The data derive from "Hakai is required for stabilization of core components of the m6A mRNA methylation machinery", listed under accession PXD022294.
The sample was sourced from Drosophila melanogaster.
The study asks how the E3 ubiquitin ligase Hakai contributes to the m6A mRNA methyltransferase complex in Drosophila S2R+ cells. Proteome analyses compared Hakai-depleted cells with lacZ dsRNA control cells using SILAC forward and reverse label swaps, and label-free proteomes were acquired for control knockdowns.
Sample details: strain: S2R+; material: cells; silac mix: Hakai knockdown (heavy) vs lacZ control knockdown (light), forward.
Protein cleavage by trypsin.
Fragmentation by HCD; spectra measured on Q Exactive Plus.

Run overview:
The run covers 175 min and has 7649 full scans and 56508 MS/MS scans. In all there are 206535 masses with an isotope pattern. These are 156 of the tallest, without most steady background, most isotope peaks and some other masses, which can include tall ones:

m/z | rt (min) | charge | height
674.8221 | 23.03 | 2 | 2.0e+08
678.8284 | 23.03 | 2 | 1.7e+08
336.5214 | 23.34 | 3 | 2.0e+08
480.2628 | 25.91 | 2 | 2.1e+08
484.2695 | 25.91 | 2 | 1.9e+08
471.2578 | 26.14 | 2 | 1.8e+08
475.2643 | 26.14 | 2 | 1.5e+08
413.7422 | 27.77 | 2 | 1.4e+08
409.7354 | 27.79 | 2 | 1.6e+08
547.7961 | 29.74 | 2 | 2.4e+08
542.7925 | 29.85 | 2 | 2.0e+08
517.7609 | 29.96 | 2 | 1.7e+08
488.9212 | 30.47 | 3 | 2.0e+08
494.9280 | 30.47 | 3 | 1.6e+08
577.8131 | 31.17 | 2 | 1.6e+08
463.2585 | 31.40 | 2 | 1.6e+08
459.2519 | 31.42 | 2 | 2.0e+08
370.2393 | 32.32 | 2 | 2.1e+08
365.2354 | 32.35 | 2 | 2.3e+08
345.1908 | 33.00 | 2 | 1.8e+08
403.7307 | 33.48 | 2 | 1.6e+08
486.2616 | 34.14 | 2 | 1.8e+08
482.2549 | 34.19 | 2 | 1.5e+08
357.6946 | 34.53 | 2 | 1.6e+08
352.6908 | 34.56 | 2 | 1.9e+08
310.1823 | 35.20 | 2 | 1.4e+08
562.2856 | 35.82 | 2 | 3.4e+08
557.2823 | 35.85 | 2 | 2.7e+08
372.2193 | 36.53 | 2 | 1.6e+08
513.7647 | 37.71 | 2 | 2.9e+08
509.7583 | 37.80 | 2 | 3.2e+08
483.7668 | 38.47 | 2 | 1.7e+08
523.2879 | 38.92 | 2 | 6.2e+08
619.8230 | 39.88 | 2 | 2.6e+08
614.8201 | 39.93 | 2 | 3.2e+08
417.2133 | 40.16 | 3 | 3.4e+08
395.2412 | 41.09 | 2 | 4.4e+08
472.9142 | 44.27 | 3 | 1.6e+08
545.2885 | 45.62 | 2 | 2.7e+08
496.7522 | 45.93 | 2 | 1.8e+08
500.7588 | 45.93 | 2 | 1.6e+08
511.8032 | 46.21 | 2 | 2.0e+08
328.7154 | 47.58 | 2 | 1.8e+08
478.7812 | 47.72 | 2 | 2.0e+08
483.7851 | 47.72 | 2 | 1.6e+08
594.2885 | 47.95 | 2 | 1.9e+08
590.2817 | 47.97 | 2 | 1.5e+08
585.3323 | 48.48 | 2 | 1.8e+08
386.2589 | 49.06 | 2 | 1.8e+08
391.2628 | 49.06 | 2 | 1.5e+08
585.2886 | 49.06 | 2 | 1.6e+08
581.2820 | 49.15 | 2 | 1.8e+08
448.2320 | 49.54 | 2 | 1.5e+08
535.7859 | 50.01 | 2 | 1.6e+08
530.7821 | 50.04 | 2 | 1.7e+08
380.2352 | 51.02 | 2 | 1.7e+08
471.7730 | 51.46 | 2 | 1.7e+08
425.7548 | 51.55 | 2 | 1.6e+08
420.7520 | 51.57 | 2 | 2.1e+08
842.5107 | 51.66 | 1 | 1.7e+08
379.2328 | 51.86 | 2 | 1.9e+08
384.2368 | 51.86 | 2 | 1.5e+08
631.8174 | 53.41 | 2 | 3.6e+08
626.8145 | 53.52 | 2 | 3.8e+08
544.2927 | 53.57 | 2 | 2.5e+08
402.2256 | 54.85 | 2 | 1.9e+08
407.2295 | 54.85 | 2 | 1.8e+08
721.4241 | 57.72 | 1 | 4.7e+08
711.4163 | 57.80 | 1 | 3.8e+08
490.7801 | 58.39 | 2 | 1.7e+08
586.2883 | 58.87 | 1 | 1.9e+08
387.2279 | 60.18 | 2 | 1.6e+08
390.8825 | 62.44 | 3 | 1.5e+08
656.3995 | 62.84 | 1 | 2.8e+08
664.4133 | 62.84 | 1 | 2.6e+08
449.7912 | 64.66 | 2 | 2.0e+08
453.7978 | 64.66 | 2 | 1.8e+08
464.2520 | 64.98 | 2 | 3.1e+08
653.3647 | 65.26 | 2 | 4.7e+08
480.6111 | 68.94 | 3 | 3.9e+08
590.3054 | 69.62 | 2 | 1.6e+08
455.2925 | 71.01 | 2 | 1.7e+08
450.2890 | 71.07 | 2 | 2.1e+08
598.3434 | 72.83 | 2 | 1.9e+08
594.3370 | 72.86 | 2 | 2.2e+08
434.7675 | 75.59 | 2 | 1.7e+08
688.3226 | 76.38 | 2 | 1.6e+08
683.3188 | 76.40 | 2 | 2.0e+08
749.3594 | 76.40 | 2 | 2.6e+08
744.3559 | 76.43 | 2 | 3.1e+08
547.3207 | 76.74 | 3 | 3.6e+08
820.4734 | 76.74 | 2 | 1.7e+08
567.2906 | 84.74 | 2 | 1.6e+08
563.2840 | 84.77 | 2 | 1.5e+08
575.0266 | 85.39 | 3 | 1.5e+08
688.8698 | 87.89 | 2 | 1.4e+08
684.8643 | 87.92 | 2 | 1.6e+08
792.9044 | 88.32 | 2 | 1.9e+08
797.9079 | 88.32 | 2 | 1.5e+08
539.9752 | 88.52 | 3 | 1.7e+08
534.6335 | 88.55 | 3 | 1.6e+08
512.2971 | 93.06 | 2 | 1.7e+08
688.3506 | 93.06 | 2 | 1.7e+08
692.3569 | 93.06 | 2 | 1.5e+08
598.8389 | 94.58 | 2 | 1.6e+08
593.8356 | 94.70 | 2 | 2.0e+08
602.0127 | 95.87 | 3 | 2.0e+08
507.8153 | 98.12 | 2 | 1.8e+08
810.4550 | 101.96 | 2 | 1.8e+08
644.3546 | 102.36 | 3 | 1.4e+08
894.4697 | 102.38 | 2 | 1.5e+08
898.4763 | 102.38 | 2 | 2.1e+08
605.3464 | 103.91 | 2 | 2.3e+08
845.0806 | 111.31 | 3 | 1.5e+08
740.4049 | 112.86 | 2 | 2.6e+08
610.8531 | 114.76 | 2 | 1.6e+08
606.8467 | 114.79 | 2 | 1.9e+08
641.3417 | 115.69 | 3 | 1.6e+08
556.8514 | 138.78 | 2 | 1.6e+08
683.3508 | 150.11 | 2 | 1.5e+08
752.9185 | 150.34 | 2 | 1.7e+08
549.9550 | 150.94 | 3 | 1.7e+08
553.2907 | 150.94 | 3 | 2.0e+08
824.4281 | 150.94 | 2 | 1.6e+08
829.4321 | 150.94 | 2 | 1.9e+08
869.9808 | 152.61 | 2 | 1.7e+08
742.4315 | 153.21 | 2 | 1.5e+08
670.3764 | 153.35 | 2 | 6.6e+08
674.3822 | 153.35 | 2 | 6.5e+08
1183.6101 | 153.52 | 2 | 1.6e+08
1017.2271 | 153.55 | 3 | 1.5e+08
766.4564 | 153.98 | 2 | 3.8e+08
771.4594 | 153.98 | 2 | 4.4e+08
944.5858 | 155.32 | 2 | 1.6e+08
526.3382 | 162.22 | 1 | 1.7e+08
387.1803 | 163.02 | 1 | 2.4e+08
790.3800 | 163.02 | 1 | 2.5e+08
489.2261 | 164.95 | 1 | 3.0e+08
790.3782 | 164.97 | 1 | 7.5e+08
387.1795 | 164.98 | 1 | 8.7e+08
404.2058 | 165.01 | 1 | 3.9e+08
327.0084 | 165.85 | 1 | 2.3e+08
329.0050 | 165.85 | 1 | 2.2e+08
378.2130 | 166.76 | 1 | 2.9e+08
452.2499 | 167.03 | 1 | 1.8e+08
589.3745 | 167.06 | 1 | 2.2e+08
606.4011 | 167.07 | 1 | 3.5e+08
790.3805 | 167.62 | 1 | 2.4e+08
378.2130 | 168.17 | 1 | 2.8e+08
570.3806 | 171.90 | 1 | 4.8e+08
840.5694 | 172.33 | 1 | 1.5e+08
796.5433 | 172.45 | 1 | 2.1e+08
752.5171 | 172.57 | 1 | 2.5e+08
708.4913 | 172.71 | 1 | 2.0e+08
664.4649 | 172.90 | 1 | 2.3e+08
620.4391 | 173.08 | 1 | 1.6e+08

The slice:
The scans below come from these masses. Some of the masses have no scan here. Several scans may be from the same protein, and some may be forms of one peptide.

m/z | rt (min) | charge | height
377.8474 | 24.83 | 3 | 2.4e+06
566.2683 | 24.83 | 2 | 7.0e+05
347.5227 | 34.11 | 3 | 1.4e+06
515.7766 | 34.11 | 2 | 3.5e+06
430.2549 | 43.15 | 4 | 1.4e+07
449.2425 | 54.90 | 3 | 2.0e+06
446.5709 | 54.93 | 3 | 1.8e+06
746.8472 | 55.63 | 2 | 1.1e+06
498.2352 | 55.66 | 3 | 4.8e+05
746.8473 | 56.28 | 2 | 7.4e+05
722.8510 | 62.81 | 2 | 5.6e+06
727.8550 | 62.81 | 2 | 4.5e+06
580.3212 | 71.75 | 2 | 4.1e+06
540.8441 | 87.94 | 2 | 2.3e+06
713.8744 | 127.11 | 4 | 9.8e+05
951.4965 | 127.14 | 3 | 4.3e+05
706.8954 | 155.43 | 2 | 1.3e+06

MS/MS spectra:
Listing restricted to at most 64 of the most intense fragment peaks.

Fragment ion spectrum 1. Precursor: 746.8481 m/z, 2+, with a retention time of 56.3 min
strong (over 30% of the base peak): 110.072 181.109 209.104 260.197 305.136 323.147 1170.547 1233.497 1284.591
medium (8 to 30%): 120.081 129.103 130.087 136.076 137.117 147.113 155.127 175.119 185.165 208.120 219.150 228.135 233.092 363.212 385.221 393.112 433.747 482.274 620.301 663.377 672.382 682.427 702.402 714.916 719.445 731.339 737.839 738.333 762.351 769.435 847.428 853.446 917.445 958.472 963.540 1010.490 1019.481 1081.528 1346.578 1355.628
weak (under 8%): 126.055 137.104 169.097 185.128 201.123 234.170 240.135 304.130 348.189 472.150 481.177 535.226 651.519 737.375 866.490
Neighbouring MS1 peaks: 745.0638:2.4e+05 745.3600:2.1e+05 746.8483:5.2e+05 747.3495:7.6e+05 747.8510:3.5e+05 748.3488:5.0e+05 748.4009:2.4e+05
Best match: HANPDQVC(nem)QDLK
Reliability: very strong
Not ruled out: n/a
Protein: Translation factor waclaw, mitochondrial (waw, Q9VRH6)
Fragment matches: b2 at 209.104, imm. H at 110.072, y9 at 1170.547, y10 at 1284.591, b3-H2O at 305.136, b3 at 323.147, y2 at 260.197, a2 at 181.109, b10 at 1233.497, y1 at 147.113, y1-H2O at 129.103, y11 at 1355.628, parent-NH3 2+ at 738.333, b7 at 762.351, y5 at 731.339, parent-H2O 2+ at 737.839, y1-NH3 at 130.087, int. QV at 228.135, y7 at 958.472, b11 at 1346.578, b5 at 535.226, int. C(nem)QD at 472.150

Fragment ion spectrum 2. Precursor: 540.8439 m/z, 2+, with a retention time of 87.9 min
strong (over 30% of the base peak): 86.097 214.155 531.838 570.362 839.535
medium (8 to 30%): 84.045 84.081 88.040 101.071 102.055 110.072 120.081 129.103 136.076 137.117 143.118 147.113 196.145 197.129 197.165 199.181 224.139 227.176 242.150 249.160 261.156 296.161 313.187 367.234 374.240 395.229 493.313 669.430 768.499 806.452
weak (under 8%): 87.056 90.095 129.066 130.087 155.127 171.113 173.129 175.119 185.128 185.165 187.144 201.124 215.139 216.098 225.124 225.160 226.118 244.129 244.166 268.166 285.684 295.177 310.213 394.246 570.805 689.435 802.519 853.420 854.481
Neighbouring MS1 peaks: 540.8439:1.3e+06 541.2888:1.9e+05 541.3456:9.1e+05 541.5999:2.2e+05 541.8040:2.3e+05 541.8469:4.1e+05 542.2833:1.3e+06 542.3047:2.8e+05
Best match: QLAVVPVLNK
Reliability: very strong
Not ruled out: n/a
Protein: Translation factor waclaw, mitochondrial (waw, Q9VRH6)
Fragment matches: imm. L/I at 86.097, y5 at 570.362, parent-H2O 2+ at 531.838, a2 at 214.155, y8 at 839.535, y6 at 669.430, b4-NH3 at 395.229, y1-H2O at 129.103, int. VP at 197.129, int. AVVP at 367.234, b2 at 242.150, y2 at 261.156, b2-H2O at 224.139, y1 at 147.113, a1 at 101.071, imm. Q-NH3 at 84.045, y7 at 768.499, y3 at 374.240, b5-H2O at 493.313, b3-NH3 at 296.161, b3 at 313.187, imm. K-NH3 at 84.081, int. AV-CO at 143.118, int. LA at 185.128, int. AV at 171.113, b2-NH3 at 225.124, b4-H2O at 394.246, b7-H2O at 689.435, imm. N at 87.056, y1-NH3 at 130.087, b3-H2O at 295.177, y5 2+ at 285.684, b8-H2O at 802.519, y2-NH3 at 244.129, int. PVL at 310.213

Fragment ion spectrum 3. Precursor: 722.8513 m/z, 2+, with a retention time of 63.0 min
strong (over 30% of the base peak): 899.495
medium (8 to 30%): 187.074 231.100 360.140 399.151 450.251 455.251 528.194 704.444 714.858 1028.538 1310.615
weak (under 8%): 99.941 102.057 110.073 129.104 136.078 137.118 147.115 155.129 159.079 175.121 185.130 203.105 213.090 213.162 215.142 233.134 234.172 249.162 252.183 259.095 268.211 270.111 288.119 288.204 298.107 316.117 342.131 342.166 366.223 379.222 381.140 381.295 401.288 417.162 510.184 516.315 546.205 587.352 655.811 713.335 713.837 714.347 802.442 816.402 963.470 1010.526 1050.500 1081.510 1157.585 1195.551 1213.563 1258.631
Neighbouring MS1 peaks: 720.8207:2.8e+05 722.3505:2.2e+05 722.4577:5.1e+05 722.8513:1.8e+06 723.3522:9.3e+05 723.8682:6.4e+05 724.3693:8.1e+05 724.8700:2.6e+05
Best match: GETEEPSQADLLR
Reliability: very strong
Not ruled out: n/a
Protein: Translation factor waclaw, mitochondrial (waw, Q9VRH6)
Fragment matches: y8 at 899.495, y9 at 1028.538, int. ET at 231.100, y8 2+ at 450.251, b5-H2O at 528.194, int. ETE at 360.140, b4-H2O at 399.151, b2 at 187.074, b3 at 288.119, y5 at 587.352, b5 at 546.205, y7 at 802.442, b3-H2O at 270.111, y1 at 175.121, int. ET-H2O at 213.090, b4 at 417.162, y3 at 401.288, y10 at 1157.585, int. ETE-H2O at 342.131, y4 at 516.315, y11 at 1258.631, y2 at 288.204, int. ET-CO at 203.105, a2 at 159.079, int. EE at 259.095, y9-H2O at 1010.526

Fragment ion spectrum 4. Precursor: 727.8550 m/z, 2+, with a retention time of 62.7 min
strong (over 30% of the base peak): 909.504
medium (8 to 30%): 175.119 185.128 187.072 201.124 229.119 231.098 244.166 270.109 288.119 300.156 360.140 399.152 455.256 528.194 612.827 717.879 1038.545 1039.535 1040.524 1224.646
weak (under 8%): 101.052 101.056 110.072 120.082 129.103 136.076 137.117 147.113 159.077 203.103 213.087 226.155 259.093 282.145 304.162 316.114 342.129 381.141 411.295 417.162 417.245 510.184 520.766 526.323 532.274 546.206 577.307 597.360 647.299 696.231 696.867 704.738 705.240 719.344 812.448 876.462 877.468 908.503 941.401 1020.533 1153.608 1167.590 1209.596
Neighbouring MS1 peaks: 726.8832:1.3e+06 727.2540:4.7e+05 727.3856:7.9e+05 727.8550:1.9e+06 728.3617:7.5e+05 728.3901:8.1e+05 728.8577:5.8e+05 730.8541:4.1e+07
Against scan 3, this peptide measures about 10.01 Da heavier. Shared peaks include scan 3's b2, b3, b4 and b5. Moved by the same mass: scan 3's y1 to 185.128, y3 to 411.295, y4 to 526.323, y5 to 597.360, y7 to 812.448.
Best match: GETEEPSQADLLR(+10)
Reliability: very strong
Not ruled out: n/a
Protein: Translation factor waclaw, mitochondrial (waw, Q9VRH6)
Fragment matches: y8 at 909.504, y9 at 1038.545, y8 2+ at 455.256, int. DL-CO at 201.124, b4-H2O at 399.152, int. ADL at 300.156, int. ETE at 360.140, b5-H2O at 528.194, int. ET at 231.098, b2 at 187.072, int. DL at 229.119, y1 at 185.128, b3 at 288.119, b3-H2O at 270.109, int. ET-H2O at 213.087, y10 at 1167.590, y5 at 597.360, b5 at 546.206, b4 at 417.162, y7 at 812.448, int. EE at 259.093, a2 at 159.077, y3 at 411.295, parent-NH3 2+ at 719.344, y4 at 526.323, int. ET-CO at 203.103, int. ETE-H2O at 342.129, y9-H2O at 1020.533

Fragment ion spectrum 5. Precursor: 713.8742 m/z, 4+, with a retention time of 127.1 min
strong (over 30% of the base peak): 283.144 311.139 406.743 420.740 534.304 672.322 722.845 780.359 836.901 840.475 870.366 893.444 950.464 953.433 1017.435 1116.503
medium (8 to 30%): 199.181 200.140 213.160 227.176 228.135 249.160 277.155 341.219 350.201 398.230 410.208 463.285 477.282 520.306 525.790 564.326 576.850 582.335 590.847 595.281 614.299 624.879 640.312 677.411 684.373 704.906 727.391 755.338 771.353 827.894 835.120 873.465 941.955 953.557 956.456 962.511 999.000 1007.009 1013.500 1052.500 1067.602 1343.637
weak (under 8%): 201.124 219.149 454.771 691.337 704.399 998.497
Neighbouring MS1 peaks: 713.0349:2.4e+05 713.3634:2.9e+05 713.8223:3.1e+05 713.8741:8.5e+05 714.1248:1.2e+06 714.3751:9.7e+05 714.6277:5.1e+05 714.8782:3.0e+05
Best match: HKGQLYLLNLIDTPGHVDFSNEVSR
Reliability: very strong
Not ruled out: n/a
Protein: Translation factor waclaw, mitochondrial (waw, Q9VRH6)
Fragment matches: y15 2+ at 836.901, y12 2+ at 672.322, y14 2+ at 780.359, y13 2+ at 722.845, y17 2+ at 950.464, b7 at 840.475, y16 2+ at 893.444, y8 at 953.433, b9 2+ at 534.304, b7 2+ at 420.740, y12 at 1343.637, b10 2+ at 590.847, int. LN at 228.135, y9 at 1052.500, y14-H2O 2+ at 771.353, int. LY-CO at 249.160, b9 at 1067.602, int. LL-CO at 199.181, b6 at 727.391, b8 at 953.557, y18 2+ at 1007.009, int. LLN at 341.219, int. LN-CO at 200.140, y15-H2O 2+ at 827.894, b8 2+ at 477.282, int. LY at 277.155, int. LL at 227.176, b9-NH3 2+ at 525.790, y10 2+ at 595.281, y17-NH3 2+ at 941.955, b5 at 564.326, y18-NH3 2+ M+1 at 999.000, b12 2+ at 704.906, b10-NH3 2+ at 582.335, y6 at 691.337, y18-NH3 2+ at 998.497

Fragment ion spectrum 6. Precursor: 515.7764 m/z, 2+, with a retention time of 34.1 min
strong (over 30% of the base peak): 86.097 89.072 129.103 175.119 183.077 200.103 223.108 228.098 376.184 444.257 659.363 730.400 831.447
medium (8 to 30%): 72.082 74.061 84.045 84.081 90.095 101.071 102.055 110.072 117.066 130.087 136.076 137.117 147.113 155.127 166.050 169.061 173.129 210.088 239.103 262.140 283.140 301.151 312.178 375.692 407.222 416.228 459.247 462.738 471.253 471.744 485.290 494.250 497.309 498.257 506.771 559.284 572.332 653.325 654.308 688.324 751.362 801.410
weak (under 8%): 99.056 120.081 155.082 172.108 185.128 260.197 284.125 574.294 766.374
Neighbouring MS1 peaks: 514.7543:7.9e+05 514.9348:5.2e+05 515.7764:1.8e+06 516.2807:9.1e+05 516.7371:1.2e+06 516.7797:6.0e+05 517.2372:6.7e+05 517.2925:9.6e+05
Best match: AQTASIFHR
Reliability: very strong
Not ruled out: n/a
Protein: Translation factor waclaw, mitochondrial (waw, Q9VRH6)
Fragment matches: y7 at 831.447, imm. L/I at 86.097, b2 at 200.103, b2-NH3 at 183.077, y5 at 659.363, y6 at 730.400, y1 at 175.119, y3 at 459.247, imm. Q-NH3 at 84.045, imm. Q at 101.071, b3 at 301.151, parent-H2O 2+ at 506.771, y7-H2O 2+ at 407.222, y8-NH3 2+ at 471.744, y7 2+ at 416.228, y2 at 312.178, b3-H2O at 283.140, y4 at 572.332, imm. H at 110.072, y8-H2O 2+ at 471.253, imm. T at 74.061, imm. F at 120.081, a2 at 172.108, b3-NH3 at 284.125

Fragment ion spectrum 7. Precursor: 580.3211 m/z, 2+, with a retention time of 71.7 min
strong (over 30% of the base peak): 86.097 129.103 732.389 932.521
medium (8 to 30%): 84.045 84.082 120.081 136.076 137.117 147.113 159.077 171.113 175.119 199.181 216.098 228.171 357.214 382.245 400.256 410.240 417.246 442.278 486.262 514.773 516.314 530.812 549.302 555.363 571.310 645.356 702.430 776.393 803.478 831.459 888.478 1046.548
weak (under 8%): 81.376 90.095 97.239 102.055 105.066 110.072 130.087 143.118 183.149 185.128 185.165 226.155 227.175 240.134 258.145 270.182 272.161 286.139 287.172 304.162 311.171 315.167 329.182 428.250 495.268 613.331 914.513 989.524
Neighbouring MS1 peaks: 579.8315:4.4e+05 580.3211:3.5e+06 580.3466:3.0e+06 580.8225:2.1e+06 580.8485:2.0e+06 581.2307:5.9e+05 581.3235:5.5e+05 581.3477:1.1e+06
Best match: LGTGVSEVLER
Reliability: very strong
Not ruled out: n/a
Protein: Translation factor waclaw, mitochondrial (waw, Q9VRH6)
Fragment matches: y6 at 732.389, imm. L/I at 86.097, parent-H2O 2+ at 571.310, y8 at 888.478, y10-H2O 2+ at 514.773, y9-H2O 2+ at 486.262, y10 at 1046.548, b2 at 171.113, y1 at 175.119, y7 at 831.459, y5 at 645.356, b5-H2O at 410.240, a5 at 400.256, y4 at 516.314, int. GT at 159.077, imm. E-H2O at 84.045, int. GTG at 216.098, y3 at 417.246, y9 at 989.524, b3 at 272.161, y2 at 304.162, b4-H2O at 311.171, a2 at 143.118, int. GTGV at 315.167, int. TGV at 258.145, y9 2+ at 495.268, int. TGV-H2O at 240.134, b4 at 329.182, imm. E at 102.055, b5 at 428.250
Probably co-isolated: VKETFLPIGR, 2+, precursor 580.35. Ions: b2 at 228.171, b3 at 357.214, y4 at 442.278, y5 at 555.363, y6 at 702.430, y7 at 803.478, y8 at 932.521

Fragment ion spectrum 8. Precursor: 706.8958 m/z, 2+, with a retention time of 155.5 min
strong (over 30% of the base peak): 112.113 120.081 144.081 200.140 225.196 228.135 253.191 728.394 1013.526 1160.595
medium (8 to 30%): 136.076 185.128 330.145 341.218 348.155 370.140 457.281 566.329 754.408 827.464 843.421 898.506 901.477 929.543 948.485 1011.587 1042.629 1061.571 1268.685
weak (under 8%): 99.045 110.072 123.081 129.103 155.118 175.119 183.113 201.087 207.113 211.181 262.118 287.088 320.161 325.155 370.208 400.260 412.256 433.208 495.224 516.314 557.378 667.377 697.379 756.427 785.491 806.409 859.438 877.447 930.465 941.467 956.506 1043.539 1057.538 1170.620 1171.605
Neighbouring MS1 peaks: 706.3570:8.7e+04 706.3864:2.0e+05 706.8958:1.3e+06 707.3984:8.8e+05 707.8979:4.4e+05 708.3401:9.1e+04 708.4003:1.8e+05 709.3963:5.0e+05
Best match: (+26)-LLFGIDPDEVLR
Reliability: moderate
Not ruled out: n/a
Protein: Translation factor waclaw, mitochondrial (waw, Q9VRH6), if the peptide is right
Fragment matches: a2 at 225.196, b2 at 253.191, y10 at 1160.595, y6 at 728.394, imm. F at 120.081, a1 at 112.113, y9 at 1013.526, y7 at 843.421, b4 at 457.281, y1 at 175.119, y4 at 516.314, b6-H2O at 667.377, y8 at 956.506, b3 at 400.260, int. FGID at 433.208

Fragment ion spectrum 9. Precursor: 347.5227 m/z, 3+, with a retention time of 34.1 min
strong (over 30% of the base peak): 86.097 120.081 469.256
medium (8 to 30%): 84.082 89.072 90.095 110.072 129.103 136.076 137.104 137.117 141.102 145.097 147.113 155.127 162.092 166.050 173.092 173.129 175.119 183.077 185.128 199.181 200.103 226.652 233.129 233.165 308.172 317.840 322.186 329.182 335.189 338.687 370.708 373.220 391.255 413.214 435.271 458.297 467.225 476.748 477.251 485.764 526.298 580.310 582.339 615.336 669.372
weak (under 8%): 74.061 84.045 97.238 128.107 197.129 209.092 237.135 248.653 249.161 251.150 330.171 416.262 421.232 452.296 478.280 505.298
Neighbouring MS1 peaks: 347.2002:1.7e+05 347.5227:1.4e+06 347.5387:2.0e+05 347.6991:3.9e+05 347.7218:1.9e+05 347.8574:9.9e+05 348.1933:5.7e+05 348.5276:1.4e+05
Compared with scan 6, this peptide measures about 10.01 Da heavier. Recurring here: that scan's b2. Moved by the same mass: scan 6's y1 to 185.128, y2 to 322.186, y3 to 469.256, y4 to 582.339, y5 to 669.372.
Best match: AQTASIFHR(+10)
Reliability: very strong
Not ruled out: n/a
Protein: Translation factor waclaw, mitochondrial (waw, Q9VRH6)
Fragment matches: imm. L/I at 86.097, imm. F at 120.081, y3 at 469.256, imm. H at 110.072, y5 at 669.372, y2 at 322.186, y1 at 185.128, b2-NH3 at 183.077, b2 at 200.103, y5 2+ at 335.189, y4 at 582.339, y8-NH3 2+ at 476.748, y6 2+ at 370.708, imm. T at 74.061, imm. Q-NH3 at 84.045, y7 2+ at 421.232

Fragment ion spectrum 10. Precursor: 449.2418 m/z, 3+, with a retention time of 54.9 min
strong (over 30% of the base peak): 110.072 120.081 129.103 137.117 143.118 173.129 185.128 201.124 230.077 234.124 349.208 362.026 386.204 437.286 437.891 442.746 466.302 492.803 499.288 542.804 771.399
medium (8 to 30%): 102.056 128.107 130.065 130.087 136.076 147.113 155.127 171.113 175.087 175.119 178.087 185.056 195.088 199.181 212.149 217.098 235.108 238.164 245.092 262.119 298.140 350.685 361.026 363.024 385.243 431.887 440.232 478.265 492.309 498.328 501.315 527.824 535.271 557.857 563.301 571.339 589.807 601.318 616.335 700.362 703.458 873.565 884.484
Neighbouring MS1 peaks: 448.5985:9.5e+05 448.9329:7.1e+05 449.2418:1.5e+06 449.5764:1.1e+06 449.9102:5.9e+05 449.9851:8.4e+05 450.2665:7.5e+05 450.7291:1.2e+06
Best match: NFSIIAHVDHGK(+8)
Reliability: very strong
Not ruled out: n/a
Protein: Translation factor waclaw, mitochondrial (waw, Q9VRH6)
Fragment matches: imm. F at 120.081, a2 at 234.124, y8 2+ at 442.746, y10 2+ at 542.804, y1-H2O at 137.117, imm. H at 110.072, y9 2+ at 499.288, y7 at 771.399, y7 2+ at 386.204, y3 at 349.208, y6 2+ at 350.685, int. SIIA at 385.243, y1 at 155.127, y8 at 884.484, b2-NH3 at 245.092, y6 at 700.362, y5 at 563.301, y11 2+ at 616.335, b2 at 262.119, y2 at 212.149

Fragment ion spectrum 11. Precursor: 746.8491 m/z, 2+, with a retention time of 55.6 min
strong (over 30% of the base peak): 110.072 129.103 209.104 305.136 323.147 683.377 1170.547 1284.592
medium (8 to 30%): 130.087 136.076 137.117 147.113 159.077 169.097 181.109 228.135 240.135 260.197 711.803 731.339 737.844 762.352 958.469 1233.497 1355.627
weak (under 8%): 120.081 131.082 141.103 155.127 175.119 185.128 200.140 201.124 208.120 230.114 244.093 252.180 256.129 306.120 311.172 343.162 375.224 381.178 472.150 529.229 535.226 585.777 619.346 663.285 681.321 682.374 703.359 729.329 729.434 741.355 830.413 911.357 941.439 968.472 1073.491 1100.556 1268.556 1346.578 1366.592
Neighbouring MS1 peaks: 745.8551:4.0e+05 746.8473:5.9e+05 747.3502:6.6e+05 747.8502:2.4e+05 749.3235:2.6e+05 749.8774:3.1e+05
The same precursor as scan 1. The peaks in common include scan 1's b11, y1, y2, y5, y7, y9, y10 and y11.
Best match: HANPDQVC(nem)QDLK
Reliability: very strong
Not ruled out: n/a
Protein: Translation factor waclaw, mitochondrial (waw, Q9VRH6)
Fragment matches: b2 at 209.104, imm. H at 110.072, b3-H2O at 305.136, y9 at 1170.547, y10 at 1284.592, b3 at 323.147, y1-H2O at 129.103, y2 at 260.197, y1 at 147.113, b10 at 1233.497, a2 at 181.109, parent-H2O 2+ at 737.844, y11 at 1355.627, y5 at 731.339, y7 at 958.469, b7 at 762.352, y1-NH3 at 130.087, int. QV at 228.135, y9 2+ at 585.777, b11 at 1346.578, b6 at 663.285, int. C(nem)QD at 472.150, y8 at 1073.491, b5 at 535.226, b3-NH3 at 306.120, y6 at 830.413, y3 at 375.224, int. DQ at 244.093, int. QV-CO at 200.140, y7-NH3 at 941.439, int. DQV at 343.162

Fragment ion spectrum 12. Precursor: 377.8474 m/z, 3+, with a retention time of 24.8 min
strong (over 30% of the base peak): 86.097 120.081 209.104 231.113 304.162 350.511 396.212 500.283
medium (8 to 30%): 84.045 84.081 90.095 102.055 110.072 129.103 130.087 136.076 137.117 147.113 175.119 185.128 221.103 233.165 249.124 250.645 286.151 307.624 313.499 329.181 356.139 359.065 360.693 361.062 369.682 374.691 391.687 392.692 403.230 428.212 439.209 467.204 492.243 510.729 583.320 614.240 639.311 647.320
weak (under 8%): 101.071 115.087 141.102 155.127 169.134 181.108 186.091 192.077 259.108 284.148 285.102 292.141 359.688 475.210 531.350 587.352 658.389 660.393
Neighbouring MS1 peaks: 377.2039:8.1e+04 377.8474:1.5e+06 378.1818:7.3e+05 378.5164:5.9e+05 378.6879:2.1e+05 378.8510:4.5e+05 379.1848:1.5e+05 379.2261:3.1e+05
Best match: EFAHM(ox)PVER
Reliability: very strong
Not ruled out: n/a
Protein: Translation factor waclaw, mitochondrial (waw, Q9VRH6)
Fragment matches: imm. F at 120.081, y2 at 304.162, y4 at 500.283, y7-CH4SO 2+ at 396.212, y7 2+ at 428.212, imm. E-H2O at 84.045, imm. H at 110.072, b4-H2O at 467.204, b5-H2O at 614.240, y1 at 175.119, y6 2+ at 392.692, y6-CH4SO 2+ at 360.693, y5 at 647.320, a1 at 102.055, y3 at 403.230, y5-CH4SO at 583.320, a2 at 249.124, b5-H2O 2+ at 307.624, int. AHM(ox) at 356.139, y4 2+ at 250.645, y2-H2O at 286.151, b2-H2O at 259.108

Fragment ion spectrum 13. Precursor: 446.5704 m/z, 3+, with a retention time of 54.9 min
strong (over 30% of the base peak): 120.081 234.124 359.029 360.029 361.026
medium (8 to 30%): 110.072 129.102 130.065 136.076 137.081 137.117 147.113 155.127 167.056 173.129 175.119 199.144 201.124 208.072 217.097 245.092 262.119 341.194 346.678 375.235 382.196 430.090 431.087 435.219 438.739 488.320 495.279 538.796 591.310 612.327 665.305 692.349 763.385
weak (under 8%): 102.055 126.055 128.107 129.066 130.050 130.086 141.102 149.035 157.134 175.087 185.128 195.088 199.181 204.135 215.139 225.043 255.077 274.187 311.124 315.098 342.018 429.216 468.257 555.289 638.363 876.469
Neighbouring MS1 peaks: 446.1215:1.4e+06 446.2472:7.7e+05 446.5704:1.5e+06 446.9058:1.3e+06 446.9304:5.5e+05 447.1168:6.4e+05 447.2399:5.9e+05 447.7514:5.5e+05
Compared with scan 10, this peptide measures about 8.01 Da lighter. The peaks in common include that scan's b2. Moved by the same mass: that scan's y1 to 147.113, y2 to 204.135, y3 to 341.194, y5 to 555.289, y6 to 692.349.
Best match: NFSIIAHVDHGK
Reliability: very strong
Not ruled out: n/a
Protein: Translation factor waclaw, mitochondrial (waw, Q9VRH6)
Fragment matches: a2 at 234.124, imm. F at 120.081, y10 2+ at 538.796, y8 2+ at 438.739, y9 2+ at 495.279, y1-H2O at 129.102, imm. H at 110.072, y7 2+ at 382.196, y7 at 763.385, y3 at 341.194, y1 at 147.113, y11 2+ at 612.327, y6 2+ at 346.678, y6 at 692.349, b2-NH3 at 245.092, b2 at 262.119, y2 at 204.135, y5 at 555.289, y8 at 876.469, y1-NH3 at 130.086

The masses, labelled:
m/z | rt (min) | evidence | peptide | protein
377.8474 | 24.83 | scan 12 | EFAHM(ox)PVER | waw
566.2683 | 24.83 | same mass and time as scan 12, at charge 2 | EFAHM(ox)PVER | waw
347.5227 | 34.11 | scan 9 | AQTASIFHR(+10) | waw
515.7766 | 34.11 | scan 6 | AQTASIFHR | waw
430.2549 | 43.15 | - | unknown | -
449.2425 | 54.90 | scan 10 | NFSIIAHVDHGK(+8) | waw
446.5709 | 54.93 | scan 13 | NFSIIAHVDHGK | waw
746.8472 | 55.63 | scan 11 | HANPDQVC(nem)QDLK | waw
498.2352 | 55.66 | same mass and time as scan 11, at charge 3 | HANPDQVC(nem)QDLK | waw
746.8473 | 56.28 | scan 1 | HANPDQVC(nem)QDLK | waw
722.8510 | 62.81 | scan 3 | GETEEPSQADLLR | waw
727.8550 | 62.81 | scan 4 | GETEEPSQADLLR(+10) | waw
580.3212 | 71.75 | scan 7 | LGTGVSEVLER | waw
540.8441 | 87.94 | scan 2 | QLAVVPVLNK | waw
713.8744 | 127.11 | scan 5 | HKGQLYLLNLIDTPGHVDFSNEVSR | waw
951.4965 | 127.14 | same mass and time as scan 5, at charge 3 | HKGQLYLLNLIDTPGHVDFSNEVSR | waw
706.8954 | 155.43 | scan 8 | (+26)-LLFGIDPDEVLR (uncertain) | waw, if the peptide is right

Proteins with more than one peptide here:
- Scans 1, 2, 3, 4, 5, 6, 7, 9, 10, 11, 12 and 13: 8 peptides of Translation factor waclaw, mitochondrial (waw, Q9VRH6). These scans cover residues 77-98, 101-112, 151-184, 217-226, 231-242 and 259-269 of its 696 residues. Scan 8 may belong here too.